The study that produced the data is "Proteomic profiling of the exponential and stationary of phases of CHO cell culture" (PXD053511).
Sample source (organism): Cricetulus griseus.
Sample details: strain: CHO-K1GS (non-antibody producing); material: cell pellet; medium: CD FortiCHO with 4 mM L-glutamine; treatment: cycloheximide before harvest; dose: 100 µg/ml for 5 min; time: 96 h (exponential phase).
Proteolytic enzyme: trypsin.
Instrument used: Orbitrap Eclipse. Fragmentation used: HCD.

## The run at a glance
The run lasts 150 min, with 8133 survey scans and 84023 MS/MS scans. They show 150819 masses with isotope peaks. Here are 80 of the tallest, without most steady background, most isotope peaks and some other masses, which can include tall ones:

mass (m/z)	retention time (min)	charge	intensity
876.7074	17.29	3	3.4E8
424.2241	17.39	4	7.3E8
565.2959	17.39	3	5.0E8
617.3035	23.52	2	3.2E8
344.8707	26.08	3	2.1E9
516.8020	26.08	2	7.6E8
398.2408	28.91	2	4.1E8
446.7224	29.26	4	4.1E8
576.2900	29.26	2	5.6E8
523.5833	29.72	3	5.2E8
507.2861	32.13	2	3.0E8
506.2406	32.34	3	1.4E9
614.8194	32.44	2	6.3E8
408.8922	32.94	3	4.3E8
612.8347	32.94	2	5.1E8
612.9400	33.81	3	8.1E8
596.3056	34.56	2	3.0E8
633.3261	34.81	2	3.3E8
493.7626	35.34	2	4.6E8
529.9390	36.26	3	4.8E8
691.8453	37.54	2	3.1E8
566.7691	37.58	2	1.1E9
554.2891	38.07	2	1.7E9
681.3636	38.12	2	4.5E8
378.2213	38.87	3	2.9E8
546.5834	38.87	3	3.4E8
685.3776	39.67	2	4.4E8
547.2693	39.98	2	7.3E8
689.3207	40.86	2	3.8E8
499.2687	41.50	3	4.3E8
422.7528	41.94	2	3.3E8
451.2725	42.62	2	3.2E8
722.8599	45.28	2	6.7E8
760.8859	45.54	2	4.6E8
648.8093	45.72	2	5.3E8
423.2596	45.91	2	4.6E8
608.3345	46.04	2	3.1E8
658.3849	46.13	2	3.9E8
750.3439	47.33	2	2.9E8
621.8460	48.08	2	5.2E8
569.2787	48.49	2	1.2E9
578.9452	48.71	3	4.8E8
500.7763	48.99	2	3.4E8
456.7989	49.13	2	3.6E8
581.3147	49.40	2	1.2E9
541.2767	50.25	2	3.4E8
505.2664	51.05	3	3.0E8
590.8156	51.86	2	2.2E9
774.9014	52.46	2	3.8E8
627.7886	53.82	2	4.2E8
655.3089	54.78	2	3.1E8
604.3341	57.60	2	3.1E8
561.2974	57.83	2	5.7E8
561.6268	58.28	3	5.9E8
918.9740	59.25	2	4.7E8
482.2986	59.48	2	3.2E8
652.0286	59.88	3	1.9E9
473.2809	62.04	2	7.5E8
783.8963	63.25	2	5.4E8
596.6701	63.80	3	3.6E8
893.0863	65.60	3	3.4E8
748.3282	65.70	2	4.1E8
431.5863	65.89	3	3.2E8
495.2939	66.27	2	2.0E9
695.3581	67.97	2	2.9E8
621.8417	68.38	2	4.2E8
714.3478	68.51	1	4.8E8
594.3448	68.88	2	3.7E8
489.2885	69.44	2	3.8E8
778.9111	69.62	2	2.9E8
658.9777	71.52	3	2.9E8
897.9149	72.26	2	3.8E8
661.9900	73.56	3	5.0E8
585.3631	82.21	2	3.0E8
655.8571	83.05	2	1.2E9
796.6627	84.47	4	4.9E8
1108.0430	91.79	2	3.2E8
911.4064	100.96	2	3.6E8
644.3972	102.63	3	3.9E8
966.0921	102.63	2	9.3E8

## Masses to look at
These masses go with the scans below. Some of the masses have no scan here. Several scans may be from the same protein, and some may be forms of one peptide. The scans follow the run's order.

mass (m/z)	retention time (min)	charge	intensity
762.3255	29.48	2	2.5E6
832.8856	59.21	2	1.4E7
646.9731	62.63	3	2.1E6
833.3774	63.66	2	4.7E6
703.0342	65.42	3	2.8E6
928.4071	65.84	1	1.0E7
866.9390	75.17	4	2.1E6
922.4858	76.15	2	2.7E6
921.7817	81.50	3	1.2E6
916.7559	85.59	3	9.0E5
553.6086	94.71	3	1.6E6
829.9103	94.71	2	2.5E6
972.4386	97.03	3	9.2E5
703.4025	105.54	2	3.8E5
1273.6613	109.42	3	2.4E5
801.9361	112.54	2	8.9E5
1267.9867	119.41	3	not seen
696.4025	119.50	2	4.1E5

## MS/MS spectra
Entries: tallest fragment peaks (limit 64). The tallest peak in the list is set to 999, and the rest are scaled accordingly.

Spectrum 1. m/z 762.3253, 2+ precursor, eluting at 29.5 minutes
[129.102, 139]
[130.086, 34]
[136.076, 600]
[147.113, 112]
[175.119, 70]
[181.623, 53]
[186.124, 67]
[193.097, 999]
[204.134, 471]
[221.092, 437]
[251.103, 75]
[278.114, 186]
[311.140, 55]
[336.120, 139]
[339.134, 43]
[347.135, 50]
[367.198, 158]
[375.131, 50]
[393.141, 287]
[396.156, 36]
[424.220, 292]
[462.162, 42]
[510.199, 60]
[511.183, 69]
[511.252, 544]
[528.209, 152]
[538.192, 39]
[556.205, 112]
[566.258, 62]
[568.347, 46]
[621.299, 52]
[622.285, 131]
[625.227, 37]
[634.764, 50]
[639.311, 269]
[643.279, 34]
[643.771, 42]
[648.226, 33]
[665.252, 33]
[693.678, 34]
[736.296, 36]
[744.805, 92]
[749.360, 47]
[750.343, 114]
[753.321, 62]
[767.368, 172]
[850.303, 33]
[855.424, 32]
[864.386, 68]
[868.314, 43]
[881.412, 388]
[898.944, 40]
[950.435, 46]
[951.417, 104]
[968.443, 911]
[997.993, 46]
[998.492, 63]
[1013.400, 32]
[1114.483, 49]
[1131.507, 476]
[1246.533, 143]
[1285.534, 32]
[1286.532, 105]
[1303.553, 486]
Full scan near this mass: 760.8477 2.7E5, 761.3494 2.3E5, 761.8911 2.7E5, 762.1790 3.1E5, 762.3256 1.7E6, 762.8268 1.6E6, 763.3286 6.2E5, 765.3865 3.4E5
Likeliest peptide: [Acetyl]-MMNHSMSSGSGSLR [0.45]; something unlisted [0.55]
Ions assigned:
y1: 175.119
y9: 881.412
y10: 968.443
b4: 556.205
y9-NH3: 864.386
y10-H2O: 950.435
y10-NH3: 951.417
b4-H2O: 538.192
b5-H2O: 625.227
a4: 528.209
p-H2O(2+): 753.321

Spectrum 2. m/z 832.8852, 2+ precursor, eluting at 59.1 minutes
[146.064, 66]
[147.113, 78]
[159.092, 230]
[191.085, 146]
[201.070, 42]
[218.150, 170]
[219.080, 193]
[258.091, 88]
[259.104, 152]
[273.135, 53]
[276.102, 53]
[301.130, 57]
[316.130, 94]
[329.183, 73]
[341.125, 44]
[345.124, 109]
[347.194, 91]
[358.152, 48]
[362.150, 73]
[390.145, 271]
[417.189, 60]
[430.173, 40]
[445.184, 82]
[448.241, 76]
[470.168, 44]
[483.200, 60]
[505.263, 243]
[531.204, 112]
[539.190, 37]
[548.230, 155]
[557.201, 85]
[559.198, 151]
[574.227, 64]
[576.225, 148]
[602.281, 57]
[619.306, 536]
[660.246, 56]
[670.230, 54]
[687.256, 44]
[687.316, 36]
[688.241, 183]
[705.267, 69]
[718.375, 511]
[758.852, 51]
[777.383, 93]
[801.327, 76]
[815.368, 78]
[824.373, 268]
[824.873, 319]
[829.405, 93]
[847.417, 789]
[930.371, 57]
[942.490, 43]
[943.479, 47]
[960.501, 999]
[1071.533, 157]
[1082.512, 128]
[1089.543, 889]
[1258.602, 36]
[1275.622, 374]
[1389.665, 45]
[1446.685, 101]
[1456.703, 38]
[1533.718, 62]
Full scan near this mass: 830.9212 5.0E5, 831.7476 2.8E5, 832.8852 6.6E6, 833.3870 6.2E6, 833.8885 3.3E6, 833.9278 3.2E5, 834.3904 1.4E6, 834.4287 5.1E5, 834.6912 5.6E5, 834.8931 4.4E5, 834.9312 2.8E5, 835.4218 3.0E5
Likeliest peptide: MSGNWELEVNGTEAK [0.99]
Ions assigned:
y1: 147.113
y2: 218.150
y3: 347.194
y4: 448.241
y5: 505.263
y6: 619.306
y7: 718.375
y8: 847.417
y9: 960.501
y10: 1089.543
y11: 1275.622
y12: 1389.665
y13: 1446.685
y14: 1533.718
b2: 219.080
b3: 276.102
b4: 390.145
b5: 576.225
b6: 705.267
y3-H2O: 329.183
y6-NH3: 602.281
y8-H2O: 829.405
y9-H2O: 942.490
y9-NH3: 943.479
y10-H2O: 1071.533
y11-NH3: 1258.602
y14-NH3(2+): 758.852
b2-H2O: 201.070
b3-H2O: 258.091
b5-NH3: 559.198
b6-H2O: 687.256
b6-NH3: 688.241
b7-NH3: 801.327
b8-NH3: 930.371
a2: 191.085
a4: 362.150
a5: 548.230
p-NH3(2+): 824.373
int SGN: 259.104
int NW-CO: 273.135
int NW: 301.130
int WE: 316.130
int GNW: 358.152
int NWE: 430.173
int SGNW: 445.184
imm(W): 159.092
p-NH3(2+) isotope: 824.873

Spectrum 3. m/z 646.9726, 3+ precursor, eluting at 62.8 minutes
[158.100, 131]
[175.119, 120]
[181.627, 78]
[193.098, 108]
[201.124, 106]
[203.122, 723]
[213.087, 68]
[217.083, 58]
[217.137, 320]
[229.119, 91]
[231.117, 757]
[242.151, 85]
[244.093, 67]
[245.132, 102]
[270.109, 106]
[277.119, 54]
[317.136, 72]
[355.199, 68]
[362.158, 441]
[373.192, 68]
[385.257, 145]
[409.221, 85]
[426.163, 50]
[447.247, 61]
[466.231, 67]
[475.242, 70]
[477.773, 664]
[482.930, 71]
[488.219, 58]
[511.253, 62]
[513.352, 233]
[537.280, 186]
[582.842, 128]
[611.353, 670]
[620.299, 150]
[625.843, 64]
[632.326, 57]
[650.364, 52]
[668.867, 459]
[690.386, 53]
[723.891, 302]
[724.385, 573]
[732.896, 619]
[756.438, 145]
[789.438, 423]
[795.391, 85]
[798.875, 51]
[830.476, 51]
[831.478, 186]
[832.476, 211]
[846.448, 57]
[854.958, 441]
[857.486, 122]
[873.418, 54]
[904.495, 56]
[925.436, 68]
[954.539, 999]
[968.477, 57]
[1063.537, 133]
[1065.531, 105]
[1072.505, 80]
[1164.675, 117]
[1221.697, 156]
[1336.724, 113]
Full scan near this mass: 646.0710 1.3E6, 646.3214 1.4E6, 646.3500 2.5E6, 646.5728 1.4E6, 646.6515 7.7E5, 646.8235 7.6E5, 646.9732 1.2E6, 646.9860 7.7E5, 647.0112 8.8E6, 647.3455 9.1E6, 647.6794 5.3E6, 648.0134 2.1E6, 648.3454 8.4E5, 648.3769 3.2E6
Likeliest peptide: TDEEGKDVPDYAVLEMK [0.90]
Ions assigned:
y6: 690.386
y8: 968.477
y9: 1065.531
b2: 217.083

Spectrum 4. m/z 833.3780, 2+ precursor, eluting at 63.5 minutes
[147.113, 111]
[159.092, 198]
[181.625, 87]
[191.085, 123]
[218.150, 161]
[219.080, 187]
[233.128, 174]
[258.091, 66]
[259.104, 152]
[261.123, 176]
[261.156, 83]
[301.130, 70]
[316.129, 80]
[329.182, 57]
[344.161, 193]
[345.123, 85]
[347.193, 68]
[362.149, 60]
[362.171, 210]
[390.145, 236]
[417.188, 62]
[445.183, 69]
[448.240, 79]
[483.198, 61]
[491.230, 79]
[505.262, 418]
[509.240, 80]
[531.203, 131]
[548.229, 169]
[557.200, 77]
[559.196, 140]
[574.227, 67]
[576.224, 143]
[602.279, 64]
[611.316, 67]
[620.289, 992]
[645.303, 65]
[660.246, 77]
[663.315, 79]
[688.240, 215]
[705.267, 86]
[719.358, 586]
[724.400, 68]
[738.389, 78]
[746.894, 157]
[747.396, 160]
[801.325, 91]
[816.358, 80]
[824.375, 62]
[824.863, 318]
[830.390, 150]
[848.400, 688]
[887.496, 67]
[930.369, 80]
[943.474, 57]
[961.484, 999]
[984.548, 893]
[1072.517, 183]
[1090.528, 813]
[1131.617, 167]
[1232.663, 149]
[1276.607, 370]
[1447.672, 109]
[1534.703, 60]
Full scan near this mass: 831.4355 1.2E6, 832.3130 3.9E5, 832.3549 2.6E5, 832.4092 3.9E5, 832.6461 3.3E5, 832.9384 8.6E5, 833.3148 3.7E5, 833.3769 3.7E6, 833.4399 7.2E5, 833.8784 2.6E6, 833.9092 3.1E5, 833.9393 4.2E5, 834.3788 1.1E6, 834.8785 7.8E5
Relative to scan 2, this peptide measures about 0.99 Da heavier. Shared peaks include scan 2's b4, b5, b6, y1, y2, y3, y4 and y5. Shifted by that mass: scan 2's y6 to 620.289, y7 to 719.358, y8 to 848.400, y9 to 961.484, y10 to 1090.528.
Likeliest peptide: MSGNWELEVN[Deamidated]GTEAK [0.99]
Ions assigned:
y1: 147.113
y2: 218.150
y3: 347.193
y4: 448.240
y5: 505.262
y6: 620.289
y7: 719.358
y8: 848.400
y9: 961.484
y10: 1090.528
y11: 1276.607
y13: 1447.672
y14: 1534.703
b2: 219.080
b4: 390.145
b5: 576.224
b6: 705.267
y3-H2O: 329.182
y6-H2O: 602.279
y8-H2O: 830.390
y9-H2O: 943.474
y10-H2O: 1072.517
b3-H2O: 258.091
b5-NH3: 559.196
b6-NH3: 688.240
b7-NH3: 801.325
b8-NH3: 930.369
a2: 191.085
a4: 362.149
a5: 548.229
p-H2O(2+): 824.375
p-NH3(2+): 824.863
int SGN: 259.104
int NW: 301.130
int WE: 316.129
int SGNW: 445.183
imm(W): 159.092

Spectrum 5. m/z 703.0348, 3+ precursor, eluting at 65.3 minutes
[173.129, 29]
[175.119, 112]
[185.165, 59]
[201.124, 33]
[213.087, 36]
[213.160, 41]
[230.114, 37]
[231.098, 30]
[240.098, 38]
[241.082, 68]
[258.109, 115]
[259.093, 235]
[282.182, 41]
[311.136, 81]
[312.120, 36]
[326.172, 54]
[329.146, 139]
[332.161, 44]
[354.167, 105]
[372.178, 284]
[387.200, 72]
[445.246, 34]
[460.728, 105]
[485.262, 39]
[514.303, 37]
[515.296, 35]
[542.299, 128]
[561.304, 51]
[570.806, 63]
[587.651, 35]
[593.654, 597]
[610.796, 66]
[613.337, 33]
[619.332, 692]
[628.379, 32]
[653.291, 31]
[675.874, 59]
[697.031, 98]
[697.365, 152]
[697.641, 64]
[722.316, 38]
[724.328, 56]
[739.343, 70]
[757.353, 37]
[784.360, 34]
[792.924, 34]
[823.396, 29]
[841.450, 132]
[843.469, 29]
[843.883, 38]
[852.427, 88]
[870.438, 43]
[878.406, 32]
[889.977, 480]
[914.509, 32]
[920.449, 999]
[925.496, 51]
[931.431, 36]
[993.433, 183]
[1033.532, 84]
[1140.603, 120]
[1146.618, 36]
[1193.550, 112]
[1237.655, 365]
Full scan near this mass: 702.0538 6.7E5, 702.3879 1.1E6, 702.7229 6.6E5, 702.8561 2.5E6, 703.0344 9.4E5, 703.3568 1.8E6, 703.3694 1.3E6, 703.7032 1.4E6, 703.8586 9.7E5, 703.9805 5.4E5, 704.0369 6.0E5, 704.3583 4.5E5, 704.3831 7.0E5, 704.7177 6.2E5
Likeliest peptide: QEAPPSFLPPEASQLKPDR [0.99]
Ions assigned:
y1: 175.119
y3: 387.200
y4: 515.296
y5: 628.379
y7: 843.469
y8: 914.509
y10: 1140.603
y10(2+): 570.806
y11: 1237.655
y11(2+): 619.332
y12(2+): 675.874
y14(2+): 792.924
y15(2+): 841.450
y16(2+): 889.977
y16(3+): 593.654
y17(2+): 925.496
b2: 258.109
b3: 329.146
b7: 757.353
b8: 870.438
b2-H2O: 240.098
b2-NH3: 241.082
b3-H2O: 311.136
b3-NH3: 312.120
b7-H2O: 739.343
b8-H2O: 852.427
a2: 230.114
p-H2O(3+): 697.031
p-NH3(3+): 697.365
int PD: 213.087
int PSF: 332.161
int PSFL: 445.246
int PPSFL: 542.299
Probably co-isolated: EEIIPVAAEYDR [z=2] - b2 259.093, b3 372.178, b4 485.262, y5 653.291, y6 724.328, y7 823.396, y8 920.449, y9 1033.532, y10 1146.618

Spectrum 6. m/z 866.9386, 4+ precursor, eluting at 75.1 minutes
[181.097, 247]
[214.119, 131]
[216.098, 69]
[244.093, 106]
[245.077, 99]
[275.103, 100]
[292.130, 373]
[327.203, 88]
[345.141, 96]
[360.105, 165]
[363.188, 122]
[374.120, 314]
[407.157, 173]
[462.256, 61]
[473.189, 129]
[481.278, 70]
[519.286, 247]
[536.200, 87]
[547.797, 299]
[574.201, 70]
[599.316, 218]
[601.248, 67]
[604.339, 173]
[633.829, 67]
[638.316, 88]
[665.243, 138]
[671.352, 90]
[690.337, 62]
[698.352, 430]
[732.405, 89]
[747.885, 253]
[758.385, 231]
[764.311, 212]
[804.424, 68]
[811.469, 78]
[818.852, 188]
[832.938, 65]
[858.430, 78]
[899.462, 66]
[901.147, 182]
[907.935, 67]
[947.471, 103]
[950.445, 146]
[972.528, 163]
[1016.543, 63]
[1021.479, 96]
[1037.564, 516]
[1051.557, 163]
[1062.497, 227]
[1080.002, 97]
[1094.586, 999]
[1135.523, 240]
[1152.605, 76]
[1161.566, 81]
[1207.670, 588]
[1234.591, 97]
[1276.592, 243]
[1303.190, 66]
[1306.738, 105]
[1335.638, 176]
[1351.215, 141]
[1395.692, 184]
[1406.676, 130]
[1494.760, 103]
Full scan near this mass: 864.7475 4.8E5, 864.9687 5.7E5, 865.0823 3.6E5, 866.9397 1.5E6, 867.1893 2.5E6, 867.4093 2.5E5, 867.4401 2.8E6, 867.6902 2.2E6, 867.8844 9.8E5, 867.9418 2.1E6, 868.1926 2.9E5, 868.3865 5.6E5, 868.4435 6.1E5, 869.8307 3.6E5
Likeliest peptide: YQDEEVPPPEHISPPVTNEVLGPELVHVSEK [0.99]
Ions assigned:
y3: 363.188
y4: 462.256
y5: 599.316
y7: 811.469
y9: 1037.564
y9(2+): 519.286
y10: 1094.586
y10(2+): 547.797
y11: 1207.670
y11(2+): 604.339
y12: 1306.738
y18(2+): 972.528
y25(2+): 1351.215
y25(3+): 901.147
b2: 292.130
b3: 407.157
b4: 536.200
b5: 665.243
b6: 764.311
b16(2+): 907.935
b19(2+): 1080.002
b2-NH3: 275.103
int TN: 216.098
int QD: 244.093
int DE: 245.077
int TNE: 345.141
int DEE: 374.120
int DEEV: 473.189
int PPVTNE: 638.316
int PPPEHI: 671.352

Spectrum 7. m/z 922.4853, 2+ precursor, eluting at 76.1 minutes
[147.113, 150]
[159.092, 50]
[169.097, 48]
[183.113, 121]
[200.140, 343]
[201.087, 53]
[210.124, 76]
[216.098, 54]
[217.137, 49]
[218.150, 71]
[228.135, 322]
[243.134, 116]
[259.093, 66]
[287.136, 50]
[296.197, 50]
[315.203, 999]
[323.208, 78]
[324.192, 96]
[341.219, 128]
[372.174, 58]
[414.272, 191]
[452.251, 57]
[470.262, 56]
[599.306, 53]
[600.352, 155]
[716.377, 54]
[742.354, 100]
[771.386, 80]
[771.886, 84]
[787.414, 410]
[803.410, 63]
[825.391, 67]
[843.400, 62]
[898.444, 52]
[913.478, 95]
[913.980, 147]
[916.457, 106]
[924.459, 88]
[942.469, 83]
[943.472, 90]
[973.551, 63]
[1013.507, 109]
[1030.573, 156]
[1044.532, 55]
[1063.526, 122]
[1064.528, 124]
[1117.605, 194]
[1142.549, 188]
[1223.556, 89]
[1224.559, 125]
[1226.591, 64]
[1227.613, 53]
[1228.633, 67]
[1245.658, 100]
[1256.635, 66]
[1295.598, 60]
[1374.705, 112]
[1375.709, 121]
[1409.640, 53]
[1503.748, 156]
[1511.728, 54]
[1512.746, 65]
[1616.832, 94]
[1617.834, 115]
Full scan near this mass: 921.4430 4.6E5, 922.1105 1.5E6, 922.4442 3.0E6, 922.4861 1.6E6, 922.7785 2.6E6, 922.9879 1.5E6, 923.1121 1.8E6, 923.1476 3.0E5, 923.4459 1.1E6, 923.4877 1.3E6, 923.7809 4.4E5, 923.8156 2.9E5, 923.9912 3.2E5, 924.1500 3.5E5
Likeliest peptide: QVIEEQSGPYIWVPAK [0.99]
Ions assigned:
y1: 147.113
y2: 218.150
y3: 315.203
y4: 414.272
y5: 600.352
y8: 973.551
y9: 1030.573
y10: 1117.605
y11: 1245.658
y12: 1374.705
y13: 1503.748
y14: 1616.832
b2: 228.135
b3: 341.219
b4: 470.262
b5: 599.306
y11-NH3: 1228.633
b2-H2O: 210.124
b3-H2O: 323.208
b3-NH3: 324.192
b4-H2O: 452.251
b13-NH3: 1512.746
a2: 200.140
p-H2O(2+): 913.478
p-NH3(2+): 913.980
int PA: 169.097
int QS: 216.098
int IE: 243.134
int EE: 259.093
int IEE: 372.174
imm(W): 159.092
y12 isotope: 1375.709
y14 isotope: 1617.834
Probably co-isolated: AYHEQLTVAEITNAC[Carbamidomethyl]FEPANQMVK [z=3] - b6 742.354, y7 787.414, b7 843.400, y8 916.457, b8 942.469, b9 1013.507, y9 1063.526, b10 1142.549, y10 1223.556

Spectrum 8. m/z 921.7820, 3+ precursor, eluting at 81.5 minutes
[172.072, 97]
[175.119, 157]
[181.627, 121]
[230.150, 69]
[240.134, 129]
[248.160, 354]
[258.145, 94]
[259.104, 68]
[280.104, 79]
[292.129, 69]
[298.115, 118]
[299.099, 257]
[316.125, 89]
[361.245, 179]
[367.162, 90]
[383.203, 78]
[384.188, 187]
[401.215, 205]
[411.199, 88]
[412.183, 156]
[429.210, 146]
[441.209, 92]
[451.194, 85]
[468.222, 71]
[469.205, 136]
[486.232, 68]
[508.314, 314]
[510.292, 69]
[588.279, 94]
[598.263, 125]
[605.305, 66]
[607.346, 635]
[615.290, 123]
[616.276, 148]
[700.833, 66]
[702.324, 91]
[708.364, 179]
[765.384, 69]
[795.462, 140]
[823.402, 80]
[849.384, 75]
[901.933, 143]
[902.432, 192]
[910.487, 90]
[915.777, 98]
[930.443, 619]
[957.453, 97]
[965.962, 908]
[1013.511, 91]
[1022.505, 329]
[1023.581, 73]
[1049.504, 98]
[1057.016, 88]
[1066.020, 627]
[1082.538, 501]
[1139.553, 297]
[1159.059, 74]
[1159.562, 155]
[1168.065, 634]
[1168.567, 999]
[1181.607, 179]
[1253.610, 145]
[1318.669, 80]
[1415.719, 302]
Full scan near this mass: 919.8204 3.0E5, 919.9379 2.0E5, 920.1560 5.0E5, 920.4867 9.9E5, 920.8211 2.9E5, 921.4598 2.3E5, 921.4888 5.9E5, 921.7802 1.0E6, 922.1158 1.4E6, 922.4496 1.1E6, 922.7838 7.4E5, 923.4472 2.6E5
Likeliest peptide: GNSGLGFSIAGGTDNPHVGDDSSIFITK [0.99]
Ions assigned:
y2: 248.160
y3: 361.245
y4: 508.314
y7: 795.462
y8: 910.487
y10: 1082.538
y11: 1181.607
y12: 1318.669
y13: 1415.719
y13(2+): 708.364
y14(2+): 765.384
y17(2+): 901.933
y18(2+): 930.443
y19(2+): 965.962
y20(2+): 1022.505
y21(2+): 1066.020
y22(2+): 1139.553
y23(2+): 1168.065
b2: 172.072
b3: 259.104
b4: 316.125
b5: 429.210
b6: 486.232
y2-H2O: 230.150
y19-NH3(2+): 957.453
y21-H2O(2+): 1057.016
y23-H2O(2+): 1159.059
y23-NH3(2+): 1159.562
b4-H2O: 298.115
b4-NH3: 299.099
b5-H2O: 411.199
b5-NH3: 412.183
b6-H2O: 468.222
b6-NH3: 469.205
b7-H2O: 615.290
b7-NH3: 616.276
b8-H2O: 702.324
a5: 401.215
p-H2O(3+): 915.777
int SGL-H2O: 240.134
int SGL: 258.145
int GFS: 292.129
y17(2+) isotope: 902.432
y23(2+) isotope: 1168.567

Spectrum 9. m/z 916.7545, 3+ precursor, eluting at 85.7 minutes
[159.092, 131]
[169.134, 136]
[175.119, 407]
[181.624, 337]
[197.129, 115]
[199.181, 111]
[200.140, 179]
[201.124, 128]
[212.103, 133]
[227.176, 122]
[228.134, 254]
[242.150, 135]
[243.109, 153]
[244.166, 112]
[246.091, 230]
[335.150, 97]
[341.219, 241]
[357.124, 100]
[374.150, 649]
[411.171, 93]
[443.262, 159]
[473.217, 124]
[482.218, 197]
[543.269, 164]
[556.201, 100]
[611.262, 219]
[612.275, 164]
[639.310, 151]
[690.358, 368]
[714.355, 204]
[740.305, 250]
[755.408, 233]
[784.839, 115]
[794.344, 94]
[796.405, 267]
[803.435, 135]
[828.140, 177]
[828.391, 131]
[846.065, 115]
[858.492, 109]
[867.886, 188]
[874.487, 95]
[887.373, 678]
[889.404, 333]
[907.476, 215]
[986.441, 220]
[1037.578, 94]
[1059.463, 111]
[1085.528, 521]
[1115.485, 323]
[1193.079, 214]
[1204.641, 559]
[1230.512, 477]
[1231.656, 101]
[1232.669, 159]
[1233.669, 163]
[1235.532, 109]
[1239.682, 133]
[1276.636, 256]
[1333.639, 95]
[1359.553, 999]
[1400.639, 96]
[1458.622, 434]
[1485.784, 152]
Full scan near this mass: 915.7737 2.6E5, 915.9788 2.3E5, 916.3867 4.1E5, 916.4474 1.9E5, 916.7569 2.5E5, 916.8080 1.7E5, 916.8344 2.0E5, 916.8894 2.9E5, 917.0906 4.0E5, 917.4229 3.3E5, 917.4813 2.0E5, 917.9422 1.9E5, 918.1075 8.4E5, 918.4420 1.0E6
Likeliest peptide: IGWSLDSC[Carbamidomethyl]STQLGEEPVSYGYGGTGK [0.60]; something unlisted [0.40]
Ions assigned:
y7: 639.310
y9: 889.404
y11: 1085.528
y11(2+): 543.269
y14: 1400.639
b11: 1235.532
y19-H2O(2+): 986.441
imm(W): 159.092

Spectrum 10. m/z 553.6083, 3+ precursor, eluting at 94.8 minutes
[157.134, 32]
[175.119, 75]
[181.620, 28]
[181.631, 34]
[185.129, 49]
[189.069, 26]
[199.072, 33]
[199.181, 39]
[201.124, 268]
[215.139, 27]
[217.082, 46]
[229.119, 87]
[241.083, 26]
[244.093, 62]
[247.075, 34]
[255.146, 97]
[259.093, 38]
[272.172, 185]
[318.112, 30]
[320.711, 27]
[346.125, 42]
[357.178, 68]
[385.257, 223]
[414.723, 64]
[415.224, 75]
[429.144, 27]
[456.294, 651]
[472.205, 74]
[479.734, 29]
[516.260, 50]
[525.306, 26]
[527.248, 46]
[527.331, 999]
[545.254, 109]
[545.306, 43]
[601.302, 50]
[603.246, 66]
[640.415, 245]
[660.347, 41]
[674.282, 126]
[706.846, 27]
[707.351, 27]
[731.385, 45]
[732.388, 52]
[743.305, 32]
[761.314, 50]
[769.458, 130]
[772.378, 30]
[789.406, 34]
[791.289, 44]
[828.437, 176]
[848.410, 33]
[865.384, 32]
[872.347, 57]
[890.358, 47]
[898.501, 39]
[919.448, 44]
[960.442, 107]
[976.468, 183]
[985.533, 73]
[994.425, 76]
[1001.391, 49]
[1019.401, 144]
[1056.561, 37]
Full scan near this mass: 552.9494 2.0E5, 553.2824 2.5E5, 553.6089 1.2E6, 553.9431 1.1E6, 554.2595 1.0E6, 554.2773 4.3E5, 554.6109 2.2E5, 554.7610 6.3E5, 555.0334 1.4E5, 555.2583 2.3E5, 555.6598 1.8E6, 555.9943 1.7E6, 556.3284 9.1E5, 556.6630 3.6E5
Likeliest peptide: DLQDMASEEIAALPR [0.99]
Ions assigned:
y1: 175.119
y2: 272.172
y3: 385.257
y4: 456.294
y5: 527.331
y6: 640.415
y6(2+): 320.711
y7: 769.458
y8: 898.501
y9: 985.533
y10: 1056.561
b2: 229.119
b3: 357.178
b4: 472.205
b5: 603.246
b6: 674.282
b7: 761.314
b8: 890.358
b9: 1019.401
y2-NH3: 255.146
y13-H2O(2+): 706.846
b7-H2O: 743.305
b8-H2O: 872.347
b9-H2O: 1001.391
a2: 201.124
int IA-CO: 157.134
int IA: 185.129
int SE-H2O: 199.072
int SE: 217.082
int EE-H2O: 241.083
int QD: 244.093
int DM: 247.075
int EE: 259.093
int DMA: 318.112
int SEE: 346.125
y13-H2O(2+) isotope: 707.351
Probably co-isolated: LLENMPMPWEQIR [z=3] - y4 545.306, b5 601.302, y5 731.385, y6 828.437

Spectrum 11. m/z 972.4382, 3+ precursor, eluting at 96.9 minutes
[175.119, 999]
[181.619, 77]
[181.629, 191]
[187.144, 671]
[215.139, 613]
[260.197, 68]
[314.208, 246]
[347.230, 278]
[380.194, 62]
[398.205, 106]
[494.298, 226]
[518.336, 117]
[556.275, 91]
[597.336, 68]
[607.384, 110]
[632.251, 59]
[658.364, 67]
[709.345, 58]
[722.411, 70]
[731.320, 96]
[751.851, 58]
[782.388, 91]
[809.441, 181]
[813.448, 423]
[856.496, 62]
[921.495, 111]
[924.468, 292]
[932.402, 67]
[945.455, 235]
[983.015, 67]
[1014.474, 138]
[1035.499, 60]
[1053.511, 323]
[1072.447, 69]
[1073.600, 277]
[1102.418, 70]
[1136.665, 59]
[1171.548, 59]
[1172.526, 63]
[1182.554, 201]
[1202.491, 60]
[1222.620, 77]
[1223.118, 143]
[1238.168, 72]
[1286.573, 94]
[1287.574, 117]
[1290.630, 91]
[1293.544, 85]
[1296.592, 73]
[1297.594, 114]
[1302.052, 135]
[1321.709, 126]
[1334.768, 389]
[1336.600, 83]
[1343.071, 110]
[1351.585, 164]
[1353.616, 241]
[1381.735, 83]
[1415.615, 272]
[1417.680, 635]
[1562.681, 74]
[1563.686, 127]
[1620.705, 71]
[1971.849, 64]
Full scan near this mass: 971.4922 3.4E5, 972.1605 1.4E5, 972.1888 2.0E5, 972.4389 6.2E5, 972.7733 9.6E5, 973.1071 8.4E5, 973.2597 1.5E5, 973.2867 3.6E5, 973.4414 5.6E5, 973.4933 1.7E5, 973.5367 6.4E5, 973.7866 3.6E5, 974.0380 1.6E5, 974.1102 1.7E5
Likeliest peptide: TLVLDCHYPEDEFGNEEDSDIFSIK [0.99]
Ions assigned:
y2: 260.197
y3: 347.230
y4: 494.298
y5: 607.384
y6: 722.411
y7: 809.441
y8: 924.468
y9: 1053.511
y10: 1182.554
y11: 1296.592
y12: 1353.616
b2: 215.139
b3: 314.208
b7: 782.388
b8: 945.455
b10: 1171.548
b11: 1286.573
b12: 1415.615
b13: 1562.681
y9-H2O: 1035.499
y12-NH3: 1336.600
b21-H2O(2+): 1202.491
a2: 187.144
b11 isotope: 1287.574
y11 isotope: 1297.594
b13 isotope: 1563.686

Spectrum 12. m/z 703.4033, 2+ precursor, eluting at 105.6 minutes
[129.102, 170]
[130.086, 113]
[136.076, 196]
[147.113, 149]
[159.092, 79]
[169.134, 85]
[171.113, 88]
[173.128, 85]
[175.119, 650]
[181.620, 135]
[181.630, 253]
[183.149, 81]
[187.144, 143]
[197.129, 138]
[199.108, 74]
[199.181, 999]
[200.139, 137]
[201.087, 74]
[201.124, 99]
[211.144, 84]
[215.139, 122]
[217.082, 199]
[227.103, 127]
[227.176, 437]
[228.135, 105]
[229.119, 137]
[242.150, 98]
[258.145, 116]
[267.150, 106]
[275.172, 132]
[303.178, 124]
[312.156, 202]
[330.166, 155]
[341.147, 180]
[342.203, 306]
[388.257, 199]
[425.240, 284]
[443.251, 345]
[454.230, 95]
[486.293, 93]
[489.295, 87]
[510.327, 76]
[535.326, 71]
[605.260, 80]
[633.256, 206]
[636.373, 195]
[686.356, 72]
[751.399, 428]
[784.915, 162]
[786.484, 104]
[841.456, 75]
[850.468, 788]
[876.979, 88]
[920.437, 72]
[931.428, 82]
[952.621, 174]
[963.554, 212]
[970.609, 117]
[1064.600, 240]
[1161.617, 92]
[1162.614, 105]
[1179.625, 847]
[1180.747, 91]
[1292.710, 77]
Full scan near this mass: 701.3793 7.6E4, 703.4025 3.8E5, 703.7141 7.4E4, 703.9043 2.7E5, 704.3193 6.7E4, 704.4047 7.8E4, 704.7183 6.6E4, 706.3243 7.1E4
Likeliest peptide: LLDTIVDTFLQK [0.99]
Ions assigned:
y1: 147.113
y2: 275.172
y3: 388.257
y4: 535.326
y5: 636.373
y6: 751.399
y7: 850.468
y8: 963.554
y9: 1064.600
y10: 1179.625
y11: 1292.710
b2: 227.176
b3: 342.203
b4: 443.251
y1-H2O: 129.102
y1-NH3: 130.086
y2-NH3: 258.145
y10-H2O: 1161.617
b4-H2O: 425.240
a2: 199.181
int TI-CO: 187.144
int TI-H2O: 197.129
int LD-CO: 201.124
int TI: 215.139
int DT: 217.082
int LD: 229.119
int LQ: 242.150
int LDT-H2O: 312.156
int LDT: 330.166
y10-H2O isotope: 1162.614

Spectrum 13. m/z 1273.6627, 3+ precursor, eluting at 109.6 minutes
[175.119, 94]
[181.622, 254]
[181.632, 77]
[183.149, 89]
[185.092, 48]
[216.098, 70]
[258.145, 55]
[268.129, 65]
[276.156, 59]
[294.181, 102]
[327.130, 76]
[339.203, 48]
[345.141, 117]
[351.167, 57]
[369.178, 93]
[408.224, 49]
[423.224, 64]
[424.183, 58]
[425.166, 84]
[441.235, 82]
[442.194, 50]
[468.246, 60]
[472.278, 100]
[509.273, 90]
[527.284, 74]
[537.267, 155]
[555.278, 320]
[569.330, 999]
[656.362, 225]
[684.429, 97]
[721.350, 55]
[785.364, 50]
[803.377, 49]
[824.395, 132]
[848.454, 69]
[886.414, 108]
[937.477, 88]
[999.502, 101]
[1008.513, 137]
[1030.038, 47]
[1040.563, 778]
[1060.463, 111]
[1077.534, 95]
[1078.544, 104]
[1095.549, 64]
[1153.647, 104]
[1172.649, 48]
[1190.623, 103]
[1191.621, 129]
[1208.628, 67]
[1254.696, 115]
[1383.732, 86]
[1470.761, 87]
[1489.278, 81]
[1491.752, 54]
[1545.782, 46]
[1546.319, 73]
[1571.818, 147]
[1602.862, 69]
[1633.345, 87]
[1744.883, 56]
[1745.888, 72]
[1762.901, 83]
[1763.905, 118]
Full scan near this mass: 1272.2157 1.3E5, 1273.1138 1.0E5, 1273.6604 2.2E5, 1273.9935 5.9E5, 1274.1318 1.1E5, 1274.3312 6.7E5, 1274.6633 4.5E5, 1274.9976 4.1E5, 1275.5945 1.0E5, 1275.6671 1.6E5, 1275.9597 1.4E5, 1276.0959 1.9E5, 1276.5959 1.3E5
Likeliest peptide: QSEPIPPVNTWEIASLPSTTVTSETLPSSLSPPVEK [0.90]
Ions assigned:
y2: 276.156
y4: 472.278
y5: 569.330
y6: 656.362
y10: 1040.563
y11: 1153.647
y12: 1254.696
y13: 1383.732
y14: 1470.761
y15: 1571.818
b2: 216.098
b3: 345.141
b4: 442.194
b5: 555.278
b8: 848.454
b13: 1491.752
b16: 1762.901
y2-H2O: 258.145
b3-H2O: 327.130
b4-H2O: 424.183
b4-NH3: 425.166
b5-H2O: 537.267
b16-H2O: 1744.883
b16-NH3: 1745.888
a5: 527.284
int PS: 185.092
int PPV: 294.181
int PPVN: 408.224
int PPVE: 423.224
int ETLP: 441.235
int PPVNT: 509.273
b16 isotope: 1763.905

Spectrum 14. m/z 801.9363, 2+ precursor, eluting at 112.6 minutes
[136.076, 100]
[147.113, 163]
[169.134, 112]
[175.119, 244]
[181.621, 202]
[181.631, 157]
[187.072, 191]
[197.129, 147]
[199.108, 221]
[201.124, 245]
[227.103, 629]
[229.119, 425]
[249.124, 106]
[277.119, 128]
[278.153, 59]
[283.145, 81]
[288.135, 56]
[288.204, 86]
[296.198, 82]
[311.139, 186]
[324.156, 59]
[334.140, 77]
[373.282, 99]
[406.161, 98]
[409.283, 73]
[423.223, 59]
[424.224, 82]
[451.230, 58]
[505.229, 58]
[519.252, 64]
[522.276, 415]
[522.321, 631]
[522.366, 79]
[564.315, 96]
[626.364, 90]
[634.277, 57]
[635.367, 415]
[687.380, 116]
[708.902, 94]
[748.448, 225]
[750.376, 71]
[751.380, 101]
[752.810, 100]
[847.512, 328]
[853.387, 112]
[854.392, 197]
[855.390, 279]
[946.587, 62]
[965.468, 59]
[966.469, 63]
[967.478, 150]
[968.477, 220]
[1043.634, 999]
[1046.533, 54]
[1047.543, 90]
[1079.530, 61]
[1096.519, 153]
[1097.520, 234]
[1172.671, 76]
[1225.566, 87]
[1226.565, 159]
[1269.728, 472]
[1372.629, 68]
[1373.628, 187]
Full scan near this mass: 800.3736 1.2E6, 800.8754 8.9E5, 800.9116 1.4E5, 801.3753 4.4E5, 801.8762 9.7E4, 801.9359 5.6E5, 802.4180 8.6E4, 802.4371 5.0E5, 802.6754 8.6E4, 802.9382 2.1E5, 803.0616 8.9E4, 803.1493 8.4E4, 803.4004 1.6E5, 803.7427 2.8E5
Likeliest peptide: EGFPEPVVILPFMK [0.99]
Ions assigned:
y1: 147.113
y2: 278.153
y4: 522.276
y6: 748.448
y7: 847.512
y8: 946.587
y9: 1043.634
y9(2+): 522.321
y10: 1172.671
y11: 1269.728
y12(2+): 708.902
b2: 187.072
b3: 334.140
y11-H2O(2+): 626.364
int PVV: 296.198
int PEP: 324.156
int PVVI: 409.283
int PEPV: 423.223
int PVVIL: 522.366

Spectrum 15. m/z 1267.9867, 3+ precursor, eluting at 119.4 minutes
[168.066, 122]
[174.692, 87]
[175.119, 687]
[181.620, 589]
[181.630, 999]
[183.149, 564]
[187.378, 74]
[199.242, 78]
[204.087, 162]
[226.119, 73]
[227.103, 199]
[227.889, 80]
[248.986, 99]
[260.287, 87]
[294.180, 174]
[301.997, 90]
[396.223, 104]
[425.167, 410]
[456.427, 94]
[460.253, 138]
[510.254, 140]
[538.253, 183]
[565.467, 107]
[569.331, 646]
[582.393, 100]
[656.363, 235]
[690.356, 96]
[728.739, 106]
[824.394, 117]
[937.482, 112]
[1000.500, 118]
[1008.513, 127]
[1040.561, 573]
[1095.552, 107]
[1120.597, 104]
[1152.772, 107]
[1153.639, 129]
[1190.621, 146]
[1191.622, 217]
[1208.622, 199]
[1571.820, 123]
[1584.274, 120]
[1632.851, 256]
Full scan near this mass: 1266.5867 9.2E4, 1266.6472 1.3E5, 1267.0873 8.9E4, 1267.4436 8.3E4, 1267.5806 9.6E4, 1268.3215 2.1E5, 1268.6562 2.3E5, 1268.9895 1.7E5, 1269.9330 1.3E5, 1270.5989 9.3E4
Relative to scan 13, this peptide measures about 17.03 Da lighter. The peaks in common include scan 13's y5, y6, y10, y11 and y15. Shifted by that mass: that scan's b4 to 425.167, b5 to 538.253.
Likeliest peptide: [Gln->pyro-Glu]-QSEPIPPVNTWEIASLPSTTVTSETLPSSLSPPVEK [0.60]; something unlisted [0.40]
Ions assigned:
y5: 569.331
y6: 656.363
y10: 1040.561
y11: 1153.639
y15: 1571.820
y31(2+): 1632.851
b4: 425.167
b5: 538.253
a5: 510.254
int PPV: 294.180

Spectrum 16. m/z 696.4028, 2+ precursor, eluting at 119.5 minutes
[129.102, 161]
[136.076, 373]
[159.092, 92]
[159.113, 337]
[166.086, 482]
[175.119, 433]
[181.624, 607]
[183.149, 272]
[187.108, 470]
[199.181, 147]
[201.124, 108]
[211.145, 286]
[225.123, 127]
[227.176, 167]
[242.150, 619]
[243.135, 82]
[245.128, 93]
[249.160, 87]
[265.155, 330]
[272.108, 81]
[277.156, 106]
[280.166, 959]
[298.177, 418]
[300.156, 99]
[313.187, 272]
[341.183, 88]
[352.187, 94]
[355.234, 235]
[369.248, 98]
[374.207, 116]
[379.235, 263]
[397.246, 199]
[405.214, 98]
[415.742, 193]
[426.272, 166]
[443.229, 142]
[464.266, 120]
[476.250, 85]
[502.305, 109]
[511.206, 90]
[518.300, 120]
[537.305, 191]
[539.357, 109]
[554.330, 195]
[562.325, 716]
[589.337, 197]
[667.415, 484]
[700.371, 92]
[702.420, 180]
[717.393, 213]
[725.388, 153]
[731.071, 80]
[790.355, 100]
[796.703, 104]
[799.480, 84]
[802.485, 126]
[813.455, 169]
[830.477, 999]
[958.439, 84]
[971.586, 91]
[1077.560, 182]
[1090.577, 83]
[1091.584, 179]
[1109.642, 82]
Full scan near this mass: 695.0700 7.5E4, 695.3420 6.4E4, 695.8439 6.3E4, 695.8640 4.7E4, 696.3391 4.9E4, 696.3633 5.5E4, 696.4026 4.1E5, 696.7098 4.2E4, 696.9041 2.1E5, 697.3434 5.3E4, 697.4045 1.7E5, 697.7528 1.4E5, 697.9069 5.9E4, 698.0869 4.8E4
Likeliest peptide: LQIAQLYPISVF [0.99]
Ions assigned:
y1: 166.086
y2: 265.155
y3: 352.187
y5: 562.325
y6: 725.388
b2: 242.150
b3: 355.234
b4: 426.272
b5: 554.330
b6: 667.415
b7: 830.477
b2-NH3: 225.123
b5-NH3: 537.305
b7-NH3: 813.455
b10-H2O: 1109.642
a7: 802.485
int PIS-H2O: 280.166
int PIS: 298.177
int QIA: 313.187
int LYP: 374.207
int PISV: 397.246
int QLY: 405.214
int AQLY: 476.250
imm(Y): 136.076

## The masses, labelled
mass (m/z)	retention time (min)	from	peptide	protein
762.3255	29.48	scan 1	[Acetyl]-MMNHSMSSGSGSLR (only a guess)	a variant or close relative of Dlg1, if the peptide is right
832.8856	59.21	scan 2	MSGNWELEVNGTEAK	C1qbp
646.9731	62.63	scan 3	TDEEGKDVPDYAVLEMK	receptor protein-tyrosine kinase (G3IA10)
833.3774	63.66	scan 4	MSGNWELEVN[Deamidated]GTEAK	C1qbp
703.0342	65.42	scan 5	QEAPPSFLPPEASQLKPDR	receptor protein-tyrosine kinase (G3IA10)
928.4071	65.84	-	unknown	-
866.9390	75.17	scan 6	YQDEEVPPPEHISPPVTNEVLGPELVHVSEK	Dlg1
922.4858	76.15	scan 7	QVIEEQSGPYIWVPAK	Dlg1
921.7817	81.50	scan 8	GNSGLGFSIAGGTDNPHVGDDSSIFITK	Dlg1
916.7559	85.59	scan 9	IGWSLDSC[Carbamidomethyl]STQLGEEPVSYGYGGTGK (uncertain)	receptor protein-tyrosine kinase (G3IA10), if the peptide is right
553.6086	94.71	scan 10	DLQDMASEEIAALPR	Mrps14
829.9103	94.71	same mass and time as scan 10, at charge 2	DLQDMASEEIAALPR	Mrps14
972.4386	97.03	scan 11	TLVLDCHYPEDEFGNEEDSDIFSIK	C1qbp
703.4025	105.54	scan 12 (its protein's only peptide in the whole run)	LLDTIVDTFLQK	Pmf1 (rests on one peptide)
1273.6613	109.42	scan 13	QSEPIPPVNTWEIASLPSTTVTSETLPSSLSPPVEK	Dlg1
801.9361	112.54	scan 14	EGFPEPVVILPFMK	receptor protein-tyrosine kinase (G3IA10)
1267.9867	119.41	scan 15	[Gln->pyro-Glu]-QSEPIPPVNTWEIASLPSTTVTSETLPSSLSPPVEK (uncertain)	Dlg1, if the peptide is right
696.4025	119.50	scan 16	LQIAQLYPISVF	Dlg1

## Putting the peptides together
- Scans 2, 4 and 11: 2 peptides of Complement component 1 Q subcomponent-binding protein, mitochondrial (C1qbp, A0A3L7GNH2). These scans cover residues 103-117 and 179-203 of its 278 residues.
- Scans 3, 5 and 14: 3 peptides of receptor protein-tyrosine kinase (I79_020426, G3IA10). These scans cover residues 801-814, 1083-1101 and 1482-1498 of its 1566 residues. Scan 9 may belong here too.
- Scans 6, 7, 8, 13 and 16: 5 peptides of Disks large homolog 1 (Dlg1, A0A061I498). These scans cover residues 72-107, 110-140, 230-257, 840-851 and 908-923 of its 926 residues. Scans 1 and 15 may belong here too.